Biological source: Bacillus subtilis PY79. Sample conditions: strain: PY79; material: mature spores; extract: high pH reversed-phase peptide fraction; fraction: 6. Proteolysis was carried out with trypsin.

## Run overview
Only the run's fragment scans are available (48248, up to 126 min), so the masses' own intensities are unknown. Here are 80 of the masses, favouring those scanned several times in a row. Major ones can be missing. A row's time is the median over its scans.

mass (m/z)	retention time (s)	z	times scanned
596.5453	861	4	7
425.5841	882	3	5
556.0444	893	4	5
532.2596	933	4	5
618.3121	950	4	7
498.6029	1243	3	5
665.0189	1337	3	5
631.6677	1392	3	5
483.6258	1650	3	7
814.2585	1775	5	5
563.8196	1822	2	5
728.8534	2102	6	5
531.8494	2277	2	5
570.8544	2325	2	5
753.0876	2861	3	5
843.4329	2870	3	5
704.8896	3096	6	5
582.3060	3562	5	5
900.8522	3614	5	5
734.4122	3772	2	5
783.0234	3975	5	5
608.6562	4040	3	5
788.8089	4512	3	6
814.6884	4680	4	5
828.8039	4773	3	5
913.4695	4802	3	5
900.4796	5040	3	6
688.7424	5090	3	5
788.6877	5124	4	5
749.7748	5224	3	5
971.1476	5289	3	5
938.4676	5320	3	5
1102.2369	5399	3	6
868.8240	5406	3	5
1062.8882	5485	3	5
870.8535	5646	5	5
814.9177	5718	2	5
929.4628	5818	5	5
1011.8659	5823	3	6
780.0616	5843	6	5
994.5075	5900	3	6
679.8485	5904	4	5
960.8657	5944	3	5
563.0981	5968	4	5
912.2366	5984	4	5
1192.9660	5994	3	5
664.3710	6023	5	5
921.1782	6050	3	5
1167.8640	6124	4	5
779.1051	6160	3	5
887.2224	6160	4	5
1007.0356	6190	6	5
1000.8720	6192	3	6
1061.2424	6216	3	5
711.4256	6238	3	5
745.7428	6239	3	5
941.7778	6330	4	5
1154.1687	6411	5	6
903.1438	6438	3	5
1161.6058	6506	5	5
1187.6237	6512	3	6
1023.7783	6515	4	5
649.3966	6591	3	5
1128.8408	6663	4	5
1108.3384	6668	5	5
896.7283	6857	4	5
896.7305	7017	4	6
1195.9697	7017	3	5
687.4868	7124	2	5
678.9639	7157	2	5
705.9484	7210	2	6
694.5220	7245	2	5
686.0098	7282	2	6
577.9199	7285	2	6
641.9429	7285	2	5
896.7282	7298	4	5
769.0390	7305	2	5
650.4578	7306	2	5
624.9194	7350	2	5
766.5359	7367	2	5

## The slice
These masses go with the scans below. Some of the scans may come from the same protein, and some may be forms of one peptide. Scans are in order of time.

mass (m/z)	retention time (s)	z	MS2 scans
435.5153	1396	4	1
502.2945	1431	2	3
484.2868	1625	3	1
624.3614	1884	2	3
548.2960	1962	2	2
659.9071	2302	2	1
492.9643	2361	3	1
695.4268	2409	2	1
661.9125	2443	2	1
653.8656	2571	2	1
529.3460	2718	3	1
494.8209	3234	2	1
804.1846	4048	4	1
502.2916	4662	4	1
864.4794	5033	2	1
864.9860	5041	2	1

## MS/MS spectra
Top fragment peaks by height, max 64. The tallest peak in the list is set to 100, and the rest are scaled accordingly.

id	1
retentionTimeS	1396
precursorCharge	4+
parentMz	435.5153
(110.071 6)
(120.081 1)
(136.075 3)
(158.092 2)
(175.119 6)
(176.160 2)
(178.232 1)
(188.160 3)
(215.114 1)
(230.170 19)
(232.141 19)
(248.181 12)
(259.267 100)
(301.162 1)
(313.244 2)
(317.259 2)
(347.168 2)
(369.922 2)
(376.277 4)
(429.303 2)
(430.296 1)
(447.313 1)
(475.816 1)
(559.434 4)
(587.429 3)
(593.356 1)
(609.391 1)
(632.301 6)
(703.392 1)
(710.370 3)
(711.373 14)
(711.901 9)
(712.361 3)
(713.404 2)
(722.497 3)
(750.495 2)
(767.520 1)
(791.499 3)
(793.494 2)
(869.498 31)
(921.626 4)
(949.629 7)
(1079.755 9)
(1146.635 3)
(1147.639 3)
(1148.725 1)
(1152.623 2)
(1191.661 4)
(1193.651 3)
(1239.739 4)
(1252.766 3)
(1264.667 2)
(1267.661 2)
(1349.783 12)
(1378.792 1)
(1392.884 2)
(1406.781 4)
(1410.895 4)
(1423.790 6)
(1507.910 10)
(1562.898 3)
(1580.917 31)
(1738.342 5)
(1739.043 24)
Proposed peptides:
* [+229.1629]-K[+229.1629]YK[+229.1629]PTSN[+0.9840]GR (confidence 99%)
Source protein: Large ribosomal subunit protein uL2 (rplB, P42919)
What each peak is: 175.119 (y1), 232.141 (y2), 347.168 (y3), 632.301 (y6), 1152.623 (y8), 587.429 (b1), 750.495 (b2), 369.922 (b3+++), 1392.884 (b6), 1507.910 (b7), 158.092 (y1-NH3), 215.114 (y2-NH3), 559.434 (a1), 722.497 (a2), 1079.755 (a3), 1739.043 (p), 136.075 (immonium Y), 230.170 (intact tag)

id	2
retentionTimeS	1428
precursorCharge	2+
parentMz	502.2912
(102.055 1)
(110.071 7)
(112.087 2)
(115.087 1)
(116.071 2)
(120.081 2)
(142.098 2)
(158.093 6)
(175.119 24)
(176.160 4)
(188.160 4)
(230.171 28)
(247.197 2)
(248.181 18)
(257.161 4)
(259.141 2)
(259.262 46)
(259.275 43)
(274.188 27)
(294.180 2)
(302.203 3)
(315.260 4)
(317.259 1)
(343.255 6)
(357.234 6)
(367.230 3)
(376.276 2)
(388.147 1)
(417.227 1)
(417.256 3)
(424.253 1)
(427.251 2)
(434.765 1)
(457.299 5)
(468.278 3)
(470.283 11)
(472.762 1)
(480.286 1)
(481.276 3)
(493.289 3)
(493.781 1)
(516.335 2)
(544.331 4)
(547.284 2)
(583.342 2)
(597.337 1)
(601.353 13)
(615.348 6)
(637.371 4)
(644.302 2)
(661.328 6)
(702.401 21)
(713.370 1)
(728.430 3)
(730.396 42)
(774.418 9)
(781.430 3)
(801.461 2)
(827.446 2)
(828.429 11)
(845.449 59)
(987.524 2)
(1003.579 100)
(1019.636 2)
Proposed peptides:
* [+229.1629]-LNSGEVR (confidence 99%)
Source protein: Large ribosomal subunit protein uL2 (rplB, P42919)
What each peak is: 175.119 (y1), 274.188 (y2), 547.284 (y5), 661.328 (y6), 343.255 (b1), 457.299 (b2), 544.331 (b3), 601.353 (b4), 730.396 (b5), 158.093 (y1-NH3), 257.161 (y2-NH3), 644.302 (y6-NH3), 583.342 (b4-H2O), 713.370 (b5-NH3), 315.260 (a1), 516.335 (a3), 702.401 (a5), 493.289 (p-H2O++), 493.781 (p-NH3++), 1003.579 (p), 388.147 (int. NSGE), 102.055 (immonium E), 112.087 (immonium R-NH3), 230.171 (intact tag)

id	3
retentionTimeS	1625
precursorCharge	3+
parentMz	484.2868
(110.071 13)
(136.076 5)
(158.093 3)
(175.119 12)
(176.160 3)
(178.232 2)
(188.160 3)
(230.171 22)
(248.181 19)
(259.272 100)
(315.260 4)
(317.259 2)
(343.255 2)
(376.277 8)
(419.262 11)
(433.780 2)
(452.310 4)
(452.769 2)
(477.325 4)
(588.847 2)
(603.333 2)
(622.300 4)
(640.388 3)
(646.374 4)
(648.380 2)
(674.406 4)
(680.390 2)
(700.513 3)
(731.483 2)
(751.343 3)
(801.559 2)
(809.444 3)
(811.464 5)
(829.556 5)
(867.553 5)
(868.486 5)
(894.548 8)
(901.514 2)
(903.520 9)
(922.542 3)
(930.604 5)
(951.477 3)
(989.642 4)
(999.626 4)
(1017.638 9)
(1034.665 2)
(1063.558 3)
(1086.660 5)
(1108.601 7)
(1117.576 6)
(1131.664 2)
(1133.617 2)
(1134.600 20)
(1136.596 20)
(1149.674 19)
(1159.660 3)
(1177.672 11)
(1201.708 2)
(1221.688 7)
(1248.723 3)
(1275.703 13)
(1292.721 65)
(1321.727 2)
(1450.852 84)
Proposed peptides:
* [+229.1629]-IK[+229.1629]ETSC[+57.0215]VR (confidence 90%)
Source protein: Dihydroorotase (pyrC, P25995)
What each peak is: 175.119 (y1), 622.300 (y5), 751.343 (y6), 1108.601 (y7), 343.255 (b1), 700.513 (b2), 829.556 (b3), 930.604 (b4), 1017.638 (b5), 1177.672 (b6), 158.093 (y1-NH3), 999.626 (b5-H2O), 1159.660 (b6-H2O), 315.260 (a1), 801.559 (a3), 989.642 (a5), 1149.674 (a6), 1450.852 (p), 230.171 (intact tag)

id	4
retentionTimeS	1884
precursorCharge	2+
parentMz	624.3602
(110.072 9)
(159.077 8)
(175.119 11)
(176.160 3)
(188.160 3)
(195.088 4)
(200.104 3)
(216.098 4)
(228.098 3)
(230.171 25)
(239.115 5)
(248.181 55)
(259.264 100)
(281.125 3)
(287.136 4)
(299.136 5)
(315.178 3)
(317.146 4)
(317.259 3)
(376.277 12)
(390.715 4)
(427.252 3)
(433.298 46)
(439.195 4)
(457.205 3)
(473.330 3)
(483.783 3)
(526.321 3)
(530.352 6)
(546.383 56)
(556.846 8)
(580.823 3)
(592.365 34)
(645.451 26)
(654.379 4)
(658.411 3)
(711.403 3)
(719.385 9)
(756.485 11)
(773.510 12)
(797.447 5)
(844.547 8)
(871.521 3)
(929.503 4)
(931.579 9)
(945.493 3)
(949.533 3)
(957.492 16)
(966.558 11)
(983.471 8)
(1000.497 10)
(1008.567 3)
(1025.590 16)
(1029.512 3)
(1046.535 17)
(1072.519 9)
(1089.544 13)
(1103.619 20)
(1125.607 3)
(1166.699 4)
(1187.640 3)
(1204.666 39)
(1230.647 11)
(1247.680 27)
Proposed peptides:
* SAGTSAQVLGK[+229.1629] (confidence 99%)
Source protein: Large ribosomal subunit protein uL2 (rplB, P42919)
What each peak is: 376.277 (y1), 433.298 (y2), 546.383 (y3), 645.451 (y4), 773.510 (y5), 844.547 (y6), 931.579 (y7), 159.077 (b2), 216.098 (b3), 317.146 (b4), 756.485 (y5-NH3), 299.136 (b4-H2O), 457.205 (b6-H2O), 287.136 (int. SAQ), 230.171 (intact tag)

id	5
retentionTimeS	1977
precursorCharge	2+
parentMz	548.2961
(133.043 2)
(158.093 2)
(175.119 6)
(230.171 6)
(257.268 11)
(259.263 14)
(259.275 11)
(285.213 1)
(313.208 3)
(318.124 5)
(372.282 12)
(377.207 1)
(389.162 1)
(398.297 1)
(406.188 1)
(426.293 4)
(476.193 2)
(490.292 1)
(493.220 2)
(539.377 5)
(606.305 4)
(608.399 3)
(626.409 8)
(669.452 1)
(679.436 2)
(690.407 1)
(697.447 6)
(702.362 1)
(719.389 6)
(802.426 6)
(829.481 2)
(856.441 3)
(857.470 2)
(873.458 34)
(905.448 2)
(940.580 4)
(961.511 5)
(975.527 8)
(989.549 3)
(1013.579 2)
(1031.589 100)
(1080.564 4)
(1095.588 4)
Proposed peptides:
* [+229.1629]-M[+15.9949]ILSAC[+57.0215]R (confidence 90%)
Source protein: Large ribosomal subunit protein uL2 (rplB, P42919)
What each peak is: 175.119 (y1), 406.188 (y3), 493.220 (y4), 606.305 (y5), 719.389 (y6), 377.207 (b1), 490.292 (b2), 690.407 (b4), 158.093 (y1-NH3), 318.124 (y2-NH3), 389.162 (y3-NH3), 476.193 (y4-NH3), 702.362 (y6-NH3), 426.293 (b2-CH4SO), 539.377 (b3-CH4SO), 626.409 (b4-CH4SO), 697.447 (b5-CH4SO), 1095.588 (p), 133.043 (immonium C(cam)), 230.171 (intact tag)

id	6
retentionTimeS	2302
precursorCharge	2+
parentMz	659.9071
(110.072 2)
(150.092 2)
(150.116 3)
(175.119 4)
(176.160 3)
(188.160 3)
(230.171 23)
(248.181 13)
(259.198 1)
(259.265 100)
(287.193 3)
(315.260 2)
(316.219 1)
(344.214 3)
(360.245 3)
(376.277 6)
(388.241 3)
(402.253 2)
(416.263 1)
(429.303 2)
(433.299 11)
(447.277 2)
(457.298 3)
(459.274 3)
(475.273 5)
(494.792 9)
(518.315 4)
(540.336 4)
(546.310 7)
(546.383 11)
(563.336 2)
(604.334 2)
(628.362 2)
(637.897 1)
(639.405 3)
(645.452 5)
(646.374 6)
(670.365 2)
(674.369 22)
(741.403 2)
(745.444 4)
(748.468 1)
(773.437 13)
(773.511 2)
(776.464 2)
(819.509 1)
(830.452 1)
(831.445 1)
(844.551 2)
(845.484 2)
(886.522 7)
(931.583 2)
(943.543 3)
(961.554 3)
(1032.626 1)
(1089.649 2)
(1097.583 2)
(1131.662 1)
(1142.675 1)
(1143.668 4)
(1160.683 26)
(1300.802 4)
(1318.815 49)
Compared with scan 4, the neutral mass is about 71.09 Da heavier. The peaks in common include that scan's y1, y2, y3, y4, y5, y6 and y7. Moved by the same mass: scan 4's b3 to 287.193 (b1 here), b4 to 388.241 (b2 here).
Proposed peptides:
* [+229.1629]-GTSAQVLGK[+229.1629] (confidence 99%)
Source protein: Large ribosomal subunit protein uL2 (rplB, P42919)
What each peak is: 376.277 (y1), 433.299 (y2), 546.383 (y3), 645.452 (y4), 773.511 (y5), 844.551 (y6), 931.583 (y7), 1032.626 (y8), 287.193 (b1), 388.241 (b2), 475.273 (b3), 546.310 (b4), 674.369 (b5), 773.437 (b6), 886.522 (b7), 943.543 (b8), 259.198 (a1), 360.245 (a2), 447.277 (a3), 518.315 (a4), 646.374 (a5), 745.444 (a6), 1318.815 (p), 230.171 (intact tag)

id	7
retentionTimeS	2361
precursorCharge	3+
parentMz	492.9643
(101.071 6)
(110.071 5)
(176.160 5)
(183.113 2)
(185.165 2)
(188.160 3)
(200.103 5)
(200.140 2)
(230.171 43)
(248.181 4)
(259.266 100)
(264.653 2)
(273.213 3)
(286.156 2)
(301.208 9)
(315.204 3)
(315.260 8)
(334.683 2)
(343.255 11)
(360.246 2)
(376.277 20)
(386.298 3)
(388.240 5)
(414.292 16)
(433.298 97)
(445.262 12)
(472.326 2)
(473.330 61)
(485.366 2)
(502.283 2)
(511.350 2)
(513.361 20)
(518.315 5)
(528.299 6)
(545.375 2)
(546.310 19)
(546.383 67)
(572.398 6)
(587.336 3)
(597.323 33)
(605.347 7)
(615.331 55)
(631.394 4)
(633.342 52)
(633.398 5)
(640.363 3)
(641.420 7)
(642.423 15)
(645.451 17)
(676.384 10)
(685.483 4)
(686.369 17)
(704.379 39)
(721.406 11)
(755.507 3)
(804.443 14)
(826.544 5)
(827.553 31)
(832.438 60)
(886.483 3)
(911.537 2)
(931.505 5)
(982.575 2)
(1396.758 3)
Compared with scan 4, the neutral mass is about 229.17 Da heavier. The peaks in common include that scan's y1, y2, y3 and y4. Moved by the same mass: that scan's b2 to 388.240, b3 to 445.262, b4 to 546.310.
Proposed peptides:
* [+229.1629]-SAGTSAQVLGK[+229.1629] (confidence 98%)
Source protein: Large ribosomal subunit protein uL2 (rplB, P42919)
What each peak is: 376.277 (y1), 433.298 (y2), 546.383 (y3), 645.451 (y4), 388.240 (b2), 445.262 (b3), 546.310 (b4), 633.342 (b5), 704.379 (b6), 832.438 (b7), 931.505 (b8), 528.299 (b4-H2O), 615.331 (b5-H2O), 686.369 (b6-H2O), 360.246 (a2), 518.315 (a4), 605.347 (a5), 676.384 (a6), 804.443 (a7), 200.103 (int. AQ), 101.071 (immonium Q), 230.171 (intact tag)

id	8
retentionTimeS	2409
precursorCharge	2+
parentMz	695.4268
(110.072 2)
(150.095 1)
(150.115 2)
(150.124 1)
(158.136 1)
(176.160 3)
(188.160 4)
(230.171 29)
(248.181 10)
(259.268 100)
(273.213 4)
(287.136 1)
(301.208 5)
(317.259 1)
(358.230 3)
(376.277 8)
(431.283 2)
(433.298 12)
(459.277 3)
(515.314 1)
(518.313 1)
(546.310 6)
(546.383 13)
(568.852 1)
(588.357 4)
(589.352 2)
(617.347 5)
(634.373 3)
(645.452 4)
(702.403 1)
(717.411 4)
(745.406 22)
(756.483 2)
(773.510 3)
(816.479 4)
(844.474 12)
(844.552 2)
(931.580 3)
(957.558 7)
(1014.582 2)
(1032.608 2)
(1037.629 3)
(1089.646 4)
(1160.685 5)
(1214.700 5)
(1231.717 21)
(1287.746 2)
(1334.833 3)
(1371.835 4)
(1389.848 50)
Compared with scan 6, the neutral mass is about 71.04 Da heavier. Shared peaks include scan 6's y1, y2, y3, y4, y5, y6 and y7. Moved by the same mass: scan 6's b1 to 358.230 (b2 here), b2 to 459.277 (b3 here), b3 to 546.310 (b4 here), b4 to 617.347 (b5 here), b5 to 745.406 (b6 here).
Proposed peptides:
* [+229.1629]-AGTSAQVLGK[+229.1629] (confidence 99%)
Source protein: Large ribosomal subunit protein uL2 (rplB, P42919)
What each peak is: 376.277 (y1), 433.298 (y2), 546.383 (y3), 645.452 (y4), 773.510 (y5), 844.552 (y6), 931.580 (y7), 1089.646 (y9), 301.208 (b1), 358.230 (b2), 459.277 (b3), 546.310 (b4), 617.347 (b5), 745.406 (b6), 844.474 (b7), 957.558 (b8), 1014.582 (b9), 756.483 (y5-NH3), 273.213 (a1), 431.283 (a3), 518.313 (a4), 589.352 (a5), 717.411 (a6), 816.479 (a7), 1389.848 (p), 287.136 (int. SAQ), 230.171 (intact tag)

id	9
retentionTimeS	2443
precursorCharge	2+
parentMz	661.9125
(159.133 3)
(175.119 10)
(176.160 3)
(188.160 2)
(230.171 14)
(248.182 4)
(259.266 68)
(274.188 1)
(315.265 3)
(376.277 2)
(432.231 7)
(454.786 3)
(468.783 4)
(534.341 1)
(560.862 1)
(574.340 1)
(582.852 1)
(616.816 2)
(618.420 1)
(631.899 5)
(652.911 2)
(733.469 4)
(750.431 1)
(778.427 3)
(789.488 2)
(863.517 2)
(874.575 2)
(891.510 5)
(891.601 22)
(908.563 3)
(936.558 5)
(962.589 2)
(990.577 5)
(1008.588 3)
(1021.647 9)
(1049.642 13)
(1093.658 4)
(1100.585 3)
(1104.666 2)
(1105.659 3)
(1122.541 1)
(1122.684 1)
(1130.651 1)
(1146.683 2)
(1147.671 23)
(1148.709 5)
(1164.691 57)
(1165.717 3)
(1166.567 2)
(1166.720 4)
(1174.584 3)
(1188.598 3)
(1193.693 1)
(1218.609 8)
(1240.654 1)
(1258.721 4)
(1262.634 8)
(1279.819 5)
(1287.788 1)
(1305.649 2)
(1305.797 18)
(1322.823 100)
Proposed peptides:
* [+229.1629]-SDK[+229.1629]FIVR (confidence 99%)
Source protein: Large ribosomal subunit protein uL2 (rplB, P42919)
What each peak is: 175.119 (y1), 274.188 (y2), 534.341 (y4), 891.601 (y5), 432.231 (b2), 789.488 (b3), 936.558 (b4), 468.783 (b4++), 1049.642 (b5), 1148.709 (b6), 874.575 (y5-NH3), 908.563 (a4), 1021.647 (a5), 652.911 (p-H2O++), 1322.823 (p), 230.171 (intact tag)

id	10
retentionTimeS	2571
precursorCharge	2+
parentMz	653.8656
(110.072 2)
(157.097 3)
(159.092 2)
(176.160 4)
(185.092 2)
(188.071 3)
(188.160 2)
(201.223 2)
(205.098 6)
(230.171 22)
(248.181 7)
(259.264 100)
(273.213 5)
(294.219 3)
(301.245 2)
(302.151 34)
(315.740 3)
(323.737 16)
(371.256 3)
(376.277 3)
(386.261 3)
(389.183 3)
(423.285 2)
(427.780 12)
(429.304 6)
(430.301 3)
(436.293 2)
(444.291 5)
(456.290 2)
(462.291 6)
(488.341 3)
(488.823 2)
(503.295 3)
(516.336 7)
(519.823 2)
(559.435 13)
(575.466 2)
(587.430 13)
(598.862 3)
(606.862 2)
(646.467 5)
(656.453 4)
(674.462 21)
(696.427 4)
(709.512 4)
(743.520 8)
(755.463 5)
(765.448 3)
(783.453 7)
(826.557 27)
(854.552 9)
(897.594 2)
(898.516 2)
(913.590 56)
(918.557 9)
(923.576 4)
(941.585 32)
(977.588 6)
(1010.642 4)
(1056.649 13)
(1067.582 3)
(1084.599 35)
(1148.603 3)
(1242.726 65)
Proposed peptides:
* [+229.1629]-K[+229.1629]SPM[+15.9949]SPW (confidence 99%)
Source protein: Large ribosomal subunit protein uL2 (rplB, P42919)
What each peak is: 205.098 (y1), 302.151 (y2), 389.183 (y3), 587.430 (b1), 674.462 (b2), 918.557 (b4), 503.295 (b5++), 656.453 (b2-H2O), 854.552 (b4-CH4SO), 941.585 (b5-CH4SO), 559.435 (a1), 646.467 (a2), 743.520 (a3), 159.092 (immonium W), 230.171 (intact tag)

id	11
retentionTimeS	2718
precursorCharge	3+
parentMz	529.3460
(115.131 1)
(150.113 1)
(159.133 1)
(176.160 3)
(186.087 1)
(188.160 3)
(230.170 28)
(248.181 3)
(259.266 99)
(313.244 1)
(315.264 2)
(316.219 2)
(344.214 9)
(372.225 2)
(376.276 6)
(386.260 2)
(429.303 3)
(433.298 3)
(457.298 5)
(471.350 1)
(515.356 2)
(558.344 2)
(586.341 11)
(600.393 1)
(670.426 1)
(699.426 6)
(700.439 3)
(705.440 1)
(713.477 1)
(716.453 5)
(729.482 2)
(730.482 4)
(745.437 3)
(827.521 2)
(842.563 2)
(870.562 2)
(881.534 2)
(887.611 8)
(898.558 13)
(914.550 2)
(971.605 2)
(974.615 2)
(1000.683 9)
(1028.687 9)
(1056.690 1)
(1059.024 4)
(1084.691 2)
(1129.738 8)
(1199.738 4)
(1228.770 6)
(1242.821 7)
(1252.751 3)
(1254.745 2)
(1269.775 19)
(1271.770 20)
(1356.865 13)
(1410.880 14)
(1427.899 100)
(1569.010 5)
Proposed peptides:
* [+229.1629]-NIELK[+229.1629]PGK[+229.1629] (confidence 99%)
Source protein: Large ribosomal subunit protein uL2 (rplB, P42919)
What each peak is: 376.276 (y1), 433.298 (y2), 887.611 (y4), 1129.738 (y6), 1242.821 (y7), 344.214 (b1), 457.298 (b2), 586.341 (b3), 699.426 (b4), 1056.690 (b5), 316.219 (a1), 429.303 (a2), 558.344 (a3), 1028.687 (a5), 230.170 (intact tag)

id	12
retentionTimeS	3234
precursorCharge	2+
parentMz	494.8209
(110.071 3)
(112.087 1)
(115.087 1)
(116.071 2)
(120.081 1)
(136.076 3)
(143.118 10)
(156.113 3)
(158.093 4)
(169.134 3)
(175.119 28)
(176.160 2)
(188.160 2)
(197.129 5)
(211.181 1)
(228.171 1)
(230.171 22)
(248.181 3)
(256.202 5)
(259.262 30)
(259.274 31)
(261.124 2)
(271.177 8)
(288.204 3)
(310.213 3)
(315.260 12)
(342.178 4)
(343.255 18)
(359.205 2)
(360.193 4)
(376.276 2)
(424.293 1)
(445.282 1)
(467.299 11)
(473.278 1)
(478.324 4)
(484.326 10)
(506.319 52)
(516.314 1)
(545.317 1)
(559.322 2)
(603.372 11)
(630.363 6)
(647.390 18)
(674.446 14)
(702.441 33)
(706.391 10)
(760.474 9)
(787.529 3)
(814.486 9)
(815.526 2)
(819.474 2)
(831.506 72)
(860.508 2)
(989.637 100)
Proposed peptides: unknown

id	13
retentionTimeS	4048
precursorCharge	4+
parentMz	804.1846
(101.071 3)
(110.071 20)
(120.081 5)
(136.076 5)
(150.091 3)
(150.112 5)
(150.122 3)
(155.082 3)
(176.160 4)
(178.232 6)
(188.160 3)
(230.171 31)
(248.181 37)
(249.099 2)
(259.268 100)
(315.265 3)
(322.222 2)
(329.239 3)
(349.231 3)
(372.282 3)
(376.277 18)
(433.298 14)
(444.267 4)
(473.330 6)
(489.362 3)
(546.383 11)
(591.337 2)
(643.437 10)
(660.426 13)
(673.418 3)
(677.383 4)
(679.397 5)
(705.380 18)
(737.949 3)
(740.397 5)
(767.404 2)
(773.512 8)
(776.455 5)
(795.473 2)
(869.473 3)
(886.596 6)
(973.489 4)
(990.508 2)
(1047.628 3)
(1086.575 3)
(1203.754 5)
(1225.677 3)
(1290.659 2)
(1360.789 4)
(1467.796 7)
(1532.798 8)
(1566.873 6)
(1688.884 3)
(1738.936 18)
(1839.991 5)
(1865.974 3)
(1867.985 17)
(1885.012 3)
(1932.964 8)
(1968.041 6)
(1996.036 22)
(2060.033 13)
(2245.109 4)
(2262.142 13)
Proposed peptides:
* [+229.1629]-M[+15.9949]ILSAC[+57.0215]RASIGQVGN[+0.9840]EQHELINIGK[+229.1629] (confidence 40%)
* [+229.1629]-M[+15.9949]ILSAC[+57.0215]RASIGQVGNEQHELINIGK[+229.1629] selected as M+1 (confidence 25%)
* [+229.1629]-M[+15.9949]ILSAC[+57.0215]RASIGQVGNEQ[+0.9840]HELINIGK[+229.1629] (confidence 20%)
Source protein: Large ribosomal subunit protein uL2 (rplB, P42919)
What each peak is (first sequence): 376.277 (y1), 433.298 (y2), 546.383 (y3), 660.426 (y4), 773.512 (y5), 886.596 (y6), 767.404 (b12++), 101.071 (immonium Q), 110.071 (immonium H), 230.171 (intact tag)

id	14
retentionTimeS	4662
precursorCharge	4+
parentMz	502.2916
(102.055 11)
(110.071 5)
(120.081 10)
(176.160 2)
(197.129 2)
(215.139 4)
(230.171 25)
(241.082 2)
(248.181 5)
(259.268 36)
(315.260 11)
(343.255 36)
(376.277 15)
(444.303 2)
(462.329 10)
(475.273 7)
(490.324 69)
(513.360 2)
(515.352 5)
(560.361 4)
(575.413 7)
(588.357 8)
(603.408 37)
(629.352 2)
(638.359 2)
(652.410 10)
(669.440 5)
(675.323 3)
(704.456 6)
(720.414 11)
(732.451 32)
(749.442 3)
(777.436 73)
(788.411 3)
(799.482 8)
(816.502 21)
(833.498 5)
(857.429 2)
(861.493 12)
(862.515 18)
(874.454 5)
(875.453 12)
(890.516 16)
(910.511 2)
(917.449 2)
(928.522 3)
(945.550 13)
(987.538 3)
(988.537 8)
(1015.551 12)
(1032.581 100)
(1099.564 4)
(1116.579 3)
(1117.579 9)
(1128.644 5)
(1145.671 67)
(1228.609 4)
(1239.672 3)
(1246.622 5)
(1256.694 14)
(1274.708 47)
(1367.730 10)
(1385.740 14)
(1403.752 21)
Proposed peptides:
* [+229.1629]-LFLEEISEFHRK[+229.1629] (confidence 99%)
Source protein: Polyketide biosynthesis 3-hydroxy-3-methylglutaryl-ACP synthase PksG (pksG, P40830)
What each peak is: 376.277 (y1), 669.440 (y3), 816.502 (y4), 945.550 (y5), 1032.581 (y6), 1145.671 (y7), 1274.708 (y8), 1403.752 (y9), 343.255 (b1), 490.324 (b2), 603.408 (b3), 732.451 (b4), 861.493 (b5), 515.352 (y2-NH3), 652.410 (y3-NH3), 799.482 (y4-NH3), 928.522 (y5-NH3), 1015.551 (y6-NH3), 1128.644 (y7-NH3), 1256.694 (y8-H2O), 1385.740 (y9-H2O), 315.260 (a1), 462.329 (a2), 575.413 (a3), 704.456 (a4), 833.498 (a5), 102.055 (immonium E), 110.071 (immonium H), 120.081 (immonium F), 230.171 (intact tag)

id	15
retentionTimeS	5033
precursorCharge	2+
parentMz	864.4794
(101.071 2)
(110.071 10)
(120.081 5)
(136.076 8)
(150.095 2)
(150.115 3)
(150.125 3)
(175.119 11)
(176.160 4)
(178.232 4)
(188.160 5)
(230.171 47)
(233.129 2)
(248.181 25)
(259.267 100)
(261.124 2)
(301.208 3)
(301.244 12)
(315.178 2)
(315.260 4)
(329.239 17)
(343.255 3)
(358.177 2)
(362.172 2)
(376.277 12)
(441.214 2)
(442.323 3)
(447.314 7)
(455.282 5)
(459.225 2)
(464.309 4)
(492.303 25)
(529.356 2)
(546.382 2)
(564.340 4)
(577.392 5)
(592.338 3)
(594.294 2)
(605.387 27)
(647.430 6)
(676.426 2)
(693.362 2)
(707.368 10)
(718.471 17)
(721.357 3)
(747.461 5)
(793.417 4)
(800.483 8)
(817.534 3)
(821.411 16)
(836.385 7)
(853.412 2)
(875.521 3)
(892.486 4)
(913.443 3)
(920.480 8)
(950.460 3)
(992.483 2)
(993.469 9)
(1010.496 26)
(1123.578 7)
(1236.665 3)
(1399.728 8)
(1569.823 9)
Proposed peptides:
* [+229.1629]-VYLLPPYTYVDR (confidence 99%)
Source protein: Uncharacterized protein YpiF (ypiF, P54391)
What each peak is: 175.119 (y1), 913.443 (y7), 1010.496 (y8), 1123.578 (y9), 1236.665 (y10), 1399.728 (y11), 329.239 (b1), 492.303 (b2), 605.387 (b3), 718.471 (b4), 992.483 (y8-H2O), 993.469 (y8-NH3), 301.244 (a1), 464.309 (a2), 577.392 (a3), 358.177 (int. PPY), 362.172 (int. PYT), 459.225 (int. PPYT), 721.357 (int. PPYTYV), 136.076 (immonium Y), 230.171 (intact tag)

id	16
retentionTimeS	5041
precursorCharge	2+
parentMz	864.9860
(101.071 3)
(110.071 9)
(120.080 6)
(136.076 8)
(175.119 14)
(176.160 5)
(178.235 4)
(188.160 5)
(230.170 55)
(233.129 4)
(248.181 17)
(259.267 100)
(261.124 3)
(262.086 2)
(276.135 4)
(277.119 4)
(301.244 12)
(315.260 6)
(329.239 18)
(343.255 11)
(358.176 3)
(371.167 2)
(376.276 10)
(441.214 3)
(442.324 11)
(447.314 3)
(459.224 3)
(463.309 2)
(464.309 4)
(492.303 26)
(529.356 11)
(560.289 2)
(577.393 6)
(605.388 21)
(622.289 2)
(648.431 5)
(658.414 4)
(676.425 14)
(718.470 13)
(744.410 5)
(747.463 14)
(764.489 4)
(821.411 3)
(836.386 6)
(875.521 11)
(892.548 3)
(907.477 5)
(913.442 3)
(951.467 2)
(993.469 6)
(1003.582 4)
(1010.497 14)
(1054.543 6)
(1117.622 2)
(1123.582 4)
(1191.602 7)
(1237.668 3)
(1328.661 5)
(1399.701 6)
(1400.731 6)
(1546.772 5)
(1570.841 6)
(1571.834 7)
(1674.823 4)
Proposed peptides:
* [+229.1629]-VYLLPPYTYVDR selected as M+1 (confidence 99%)
Source protein: Uncharacterized protein YpiF (ypiF, P54391)
What each peak is: 175.119 (y1), 913.442 (y7), 1010.497 (y8), 1123.582 (y9), 329.239 (b1), 492.303 (b2), 605.388 (b3), 718.470 (b4), 993.469 (y8-NH3), 301.244 (a1), 464.309 (a2), 577.393 (a3), 358.176 (int. PPY), 459.224 (int. PPYT), 622.289 (int. PPYTY), 136.076 (immonium Y), 230.170 (intact tag)

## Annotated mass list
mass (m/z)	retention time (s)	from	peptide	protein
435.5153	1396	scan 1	[+229.1629]-K[+229.1629]YK[+229.1629]PTSN[+0.9840]GR	rplB
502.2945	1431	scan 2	[+229.1629]-LNSGEVR	rplB
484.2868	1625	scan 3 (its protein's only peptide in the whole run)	[+229.1629]-IK[+229.1629]ETSC[+57.0215]VR	pyrC (rests on one peptide)
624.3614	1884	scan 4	SAGTSAQVLGK[+229.1629]	rplB
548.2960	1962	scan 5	[+229.1629]-M[+15.9949]ILSAC[+57.0215]R	rplB
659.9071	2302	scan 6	[+229.1629]-GTSAQVLGK[+229.1629]	rplB
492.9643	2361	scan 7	[+229.1629]-SAGTSAQVLGK[+229.1629]	rplB
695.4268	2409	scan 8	[+229.1629]-AGTSAQVLGK[+229.1629]	rplB
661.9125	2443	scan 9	[+229.1629]-SDK[+229.1629]FIVR	rplB
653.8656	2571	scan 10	[+229.1629]-K[+229.1629]SPM[+15.9949]SPW	rplB
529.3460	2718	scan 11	[+229.1629]-NIELK[+229.1629]PGK[+229.1629]	rplB
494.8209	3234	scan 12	no label	-
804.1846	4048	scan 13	[+229.1629]-M[+15.9949]ILSAC[+57.0215]RASIGQVGN[+0.9840]EQHELINIGK[+229.1629] (modification uncertain)	rplB
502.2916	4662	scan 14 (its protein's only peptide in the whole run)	[+229.1629]-LFLEEISEFHRK[+229.1629]	pksG (rests on one peptide)
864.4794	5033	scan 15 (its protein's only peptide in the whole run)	[+229.1629]-VYLLPPYTYVDR	ypiF (rests on one peptide)
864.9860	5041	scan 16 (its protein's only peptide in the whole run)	[+229.1629]-VYLLPPYTYVDR selected as M+1	ypiF (rests on one peptide)

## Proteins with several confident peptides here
- Scans 1, 2, 4, 5, 6, 7, 8, 9, 10, 11 and 13: 10 peptides of Large ribosomal subunit protein uL2 (rplB, P42919). These scans cover residues 5-13, 143-150, 157-167, 176-207, 244-250 and 266-272 of its 277 residues.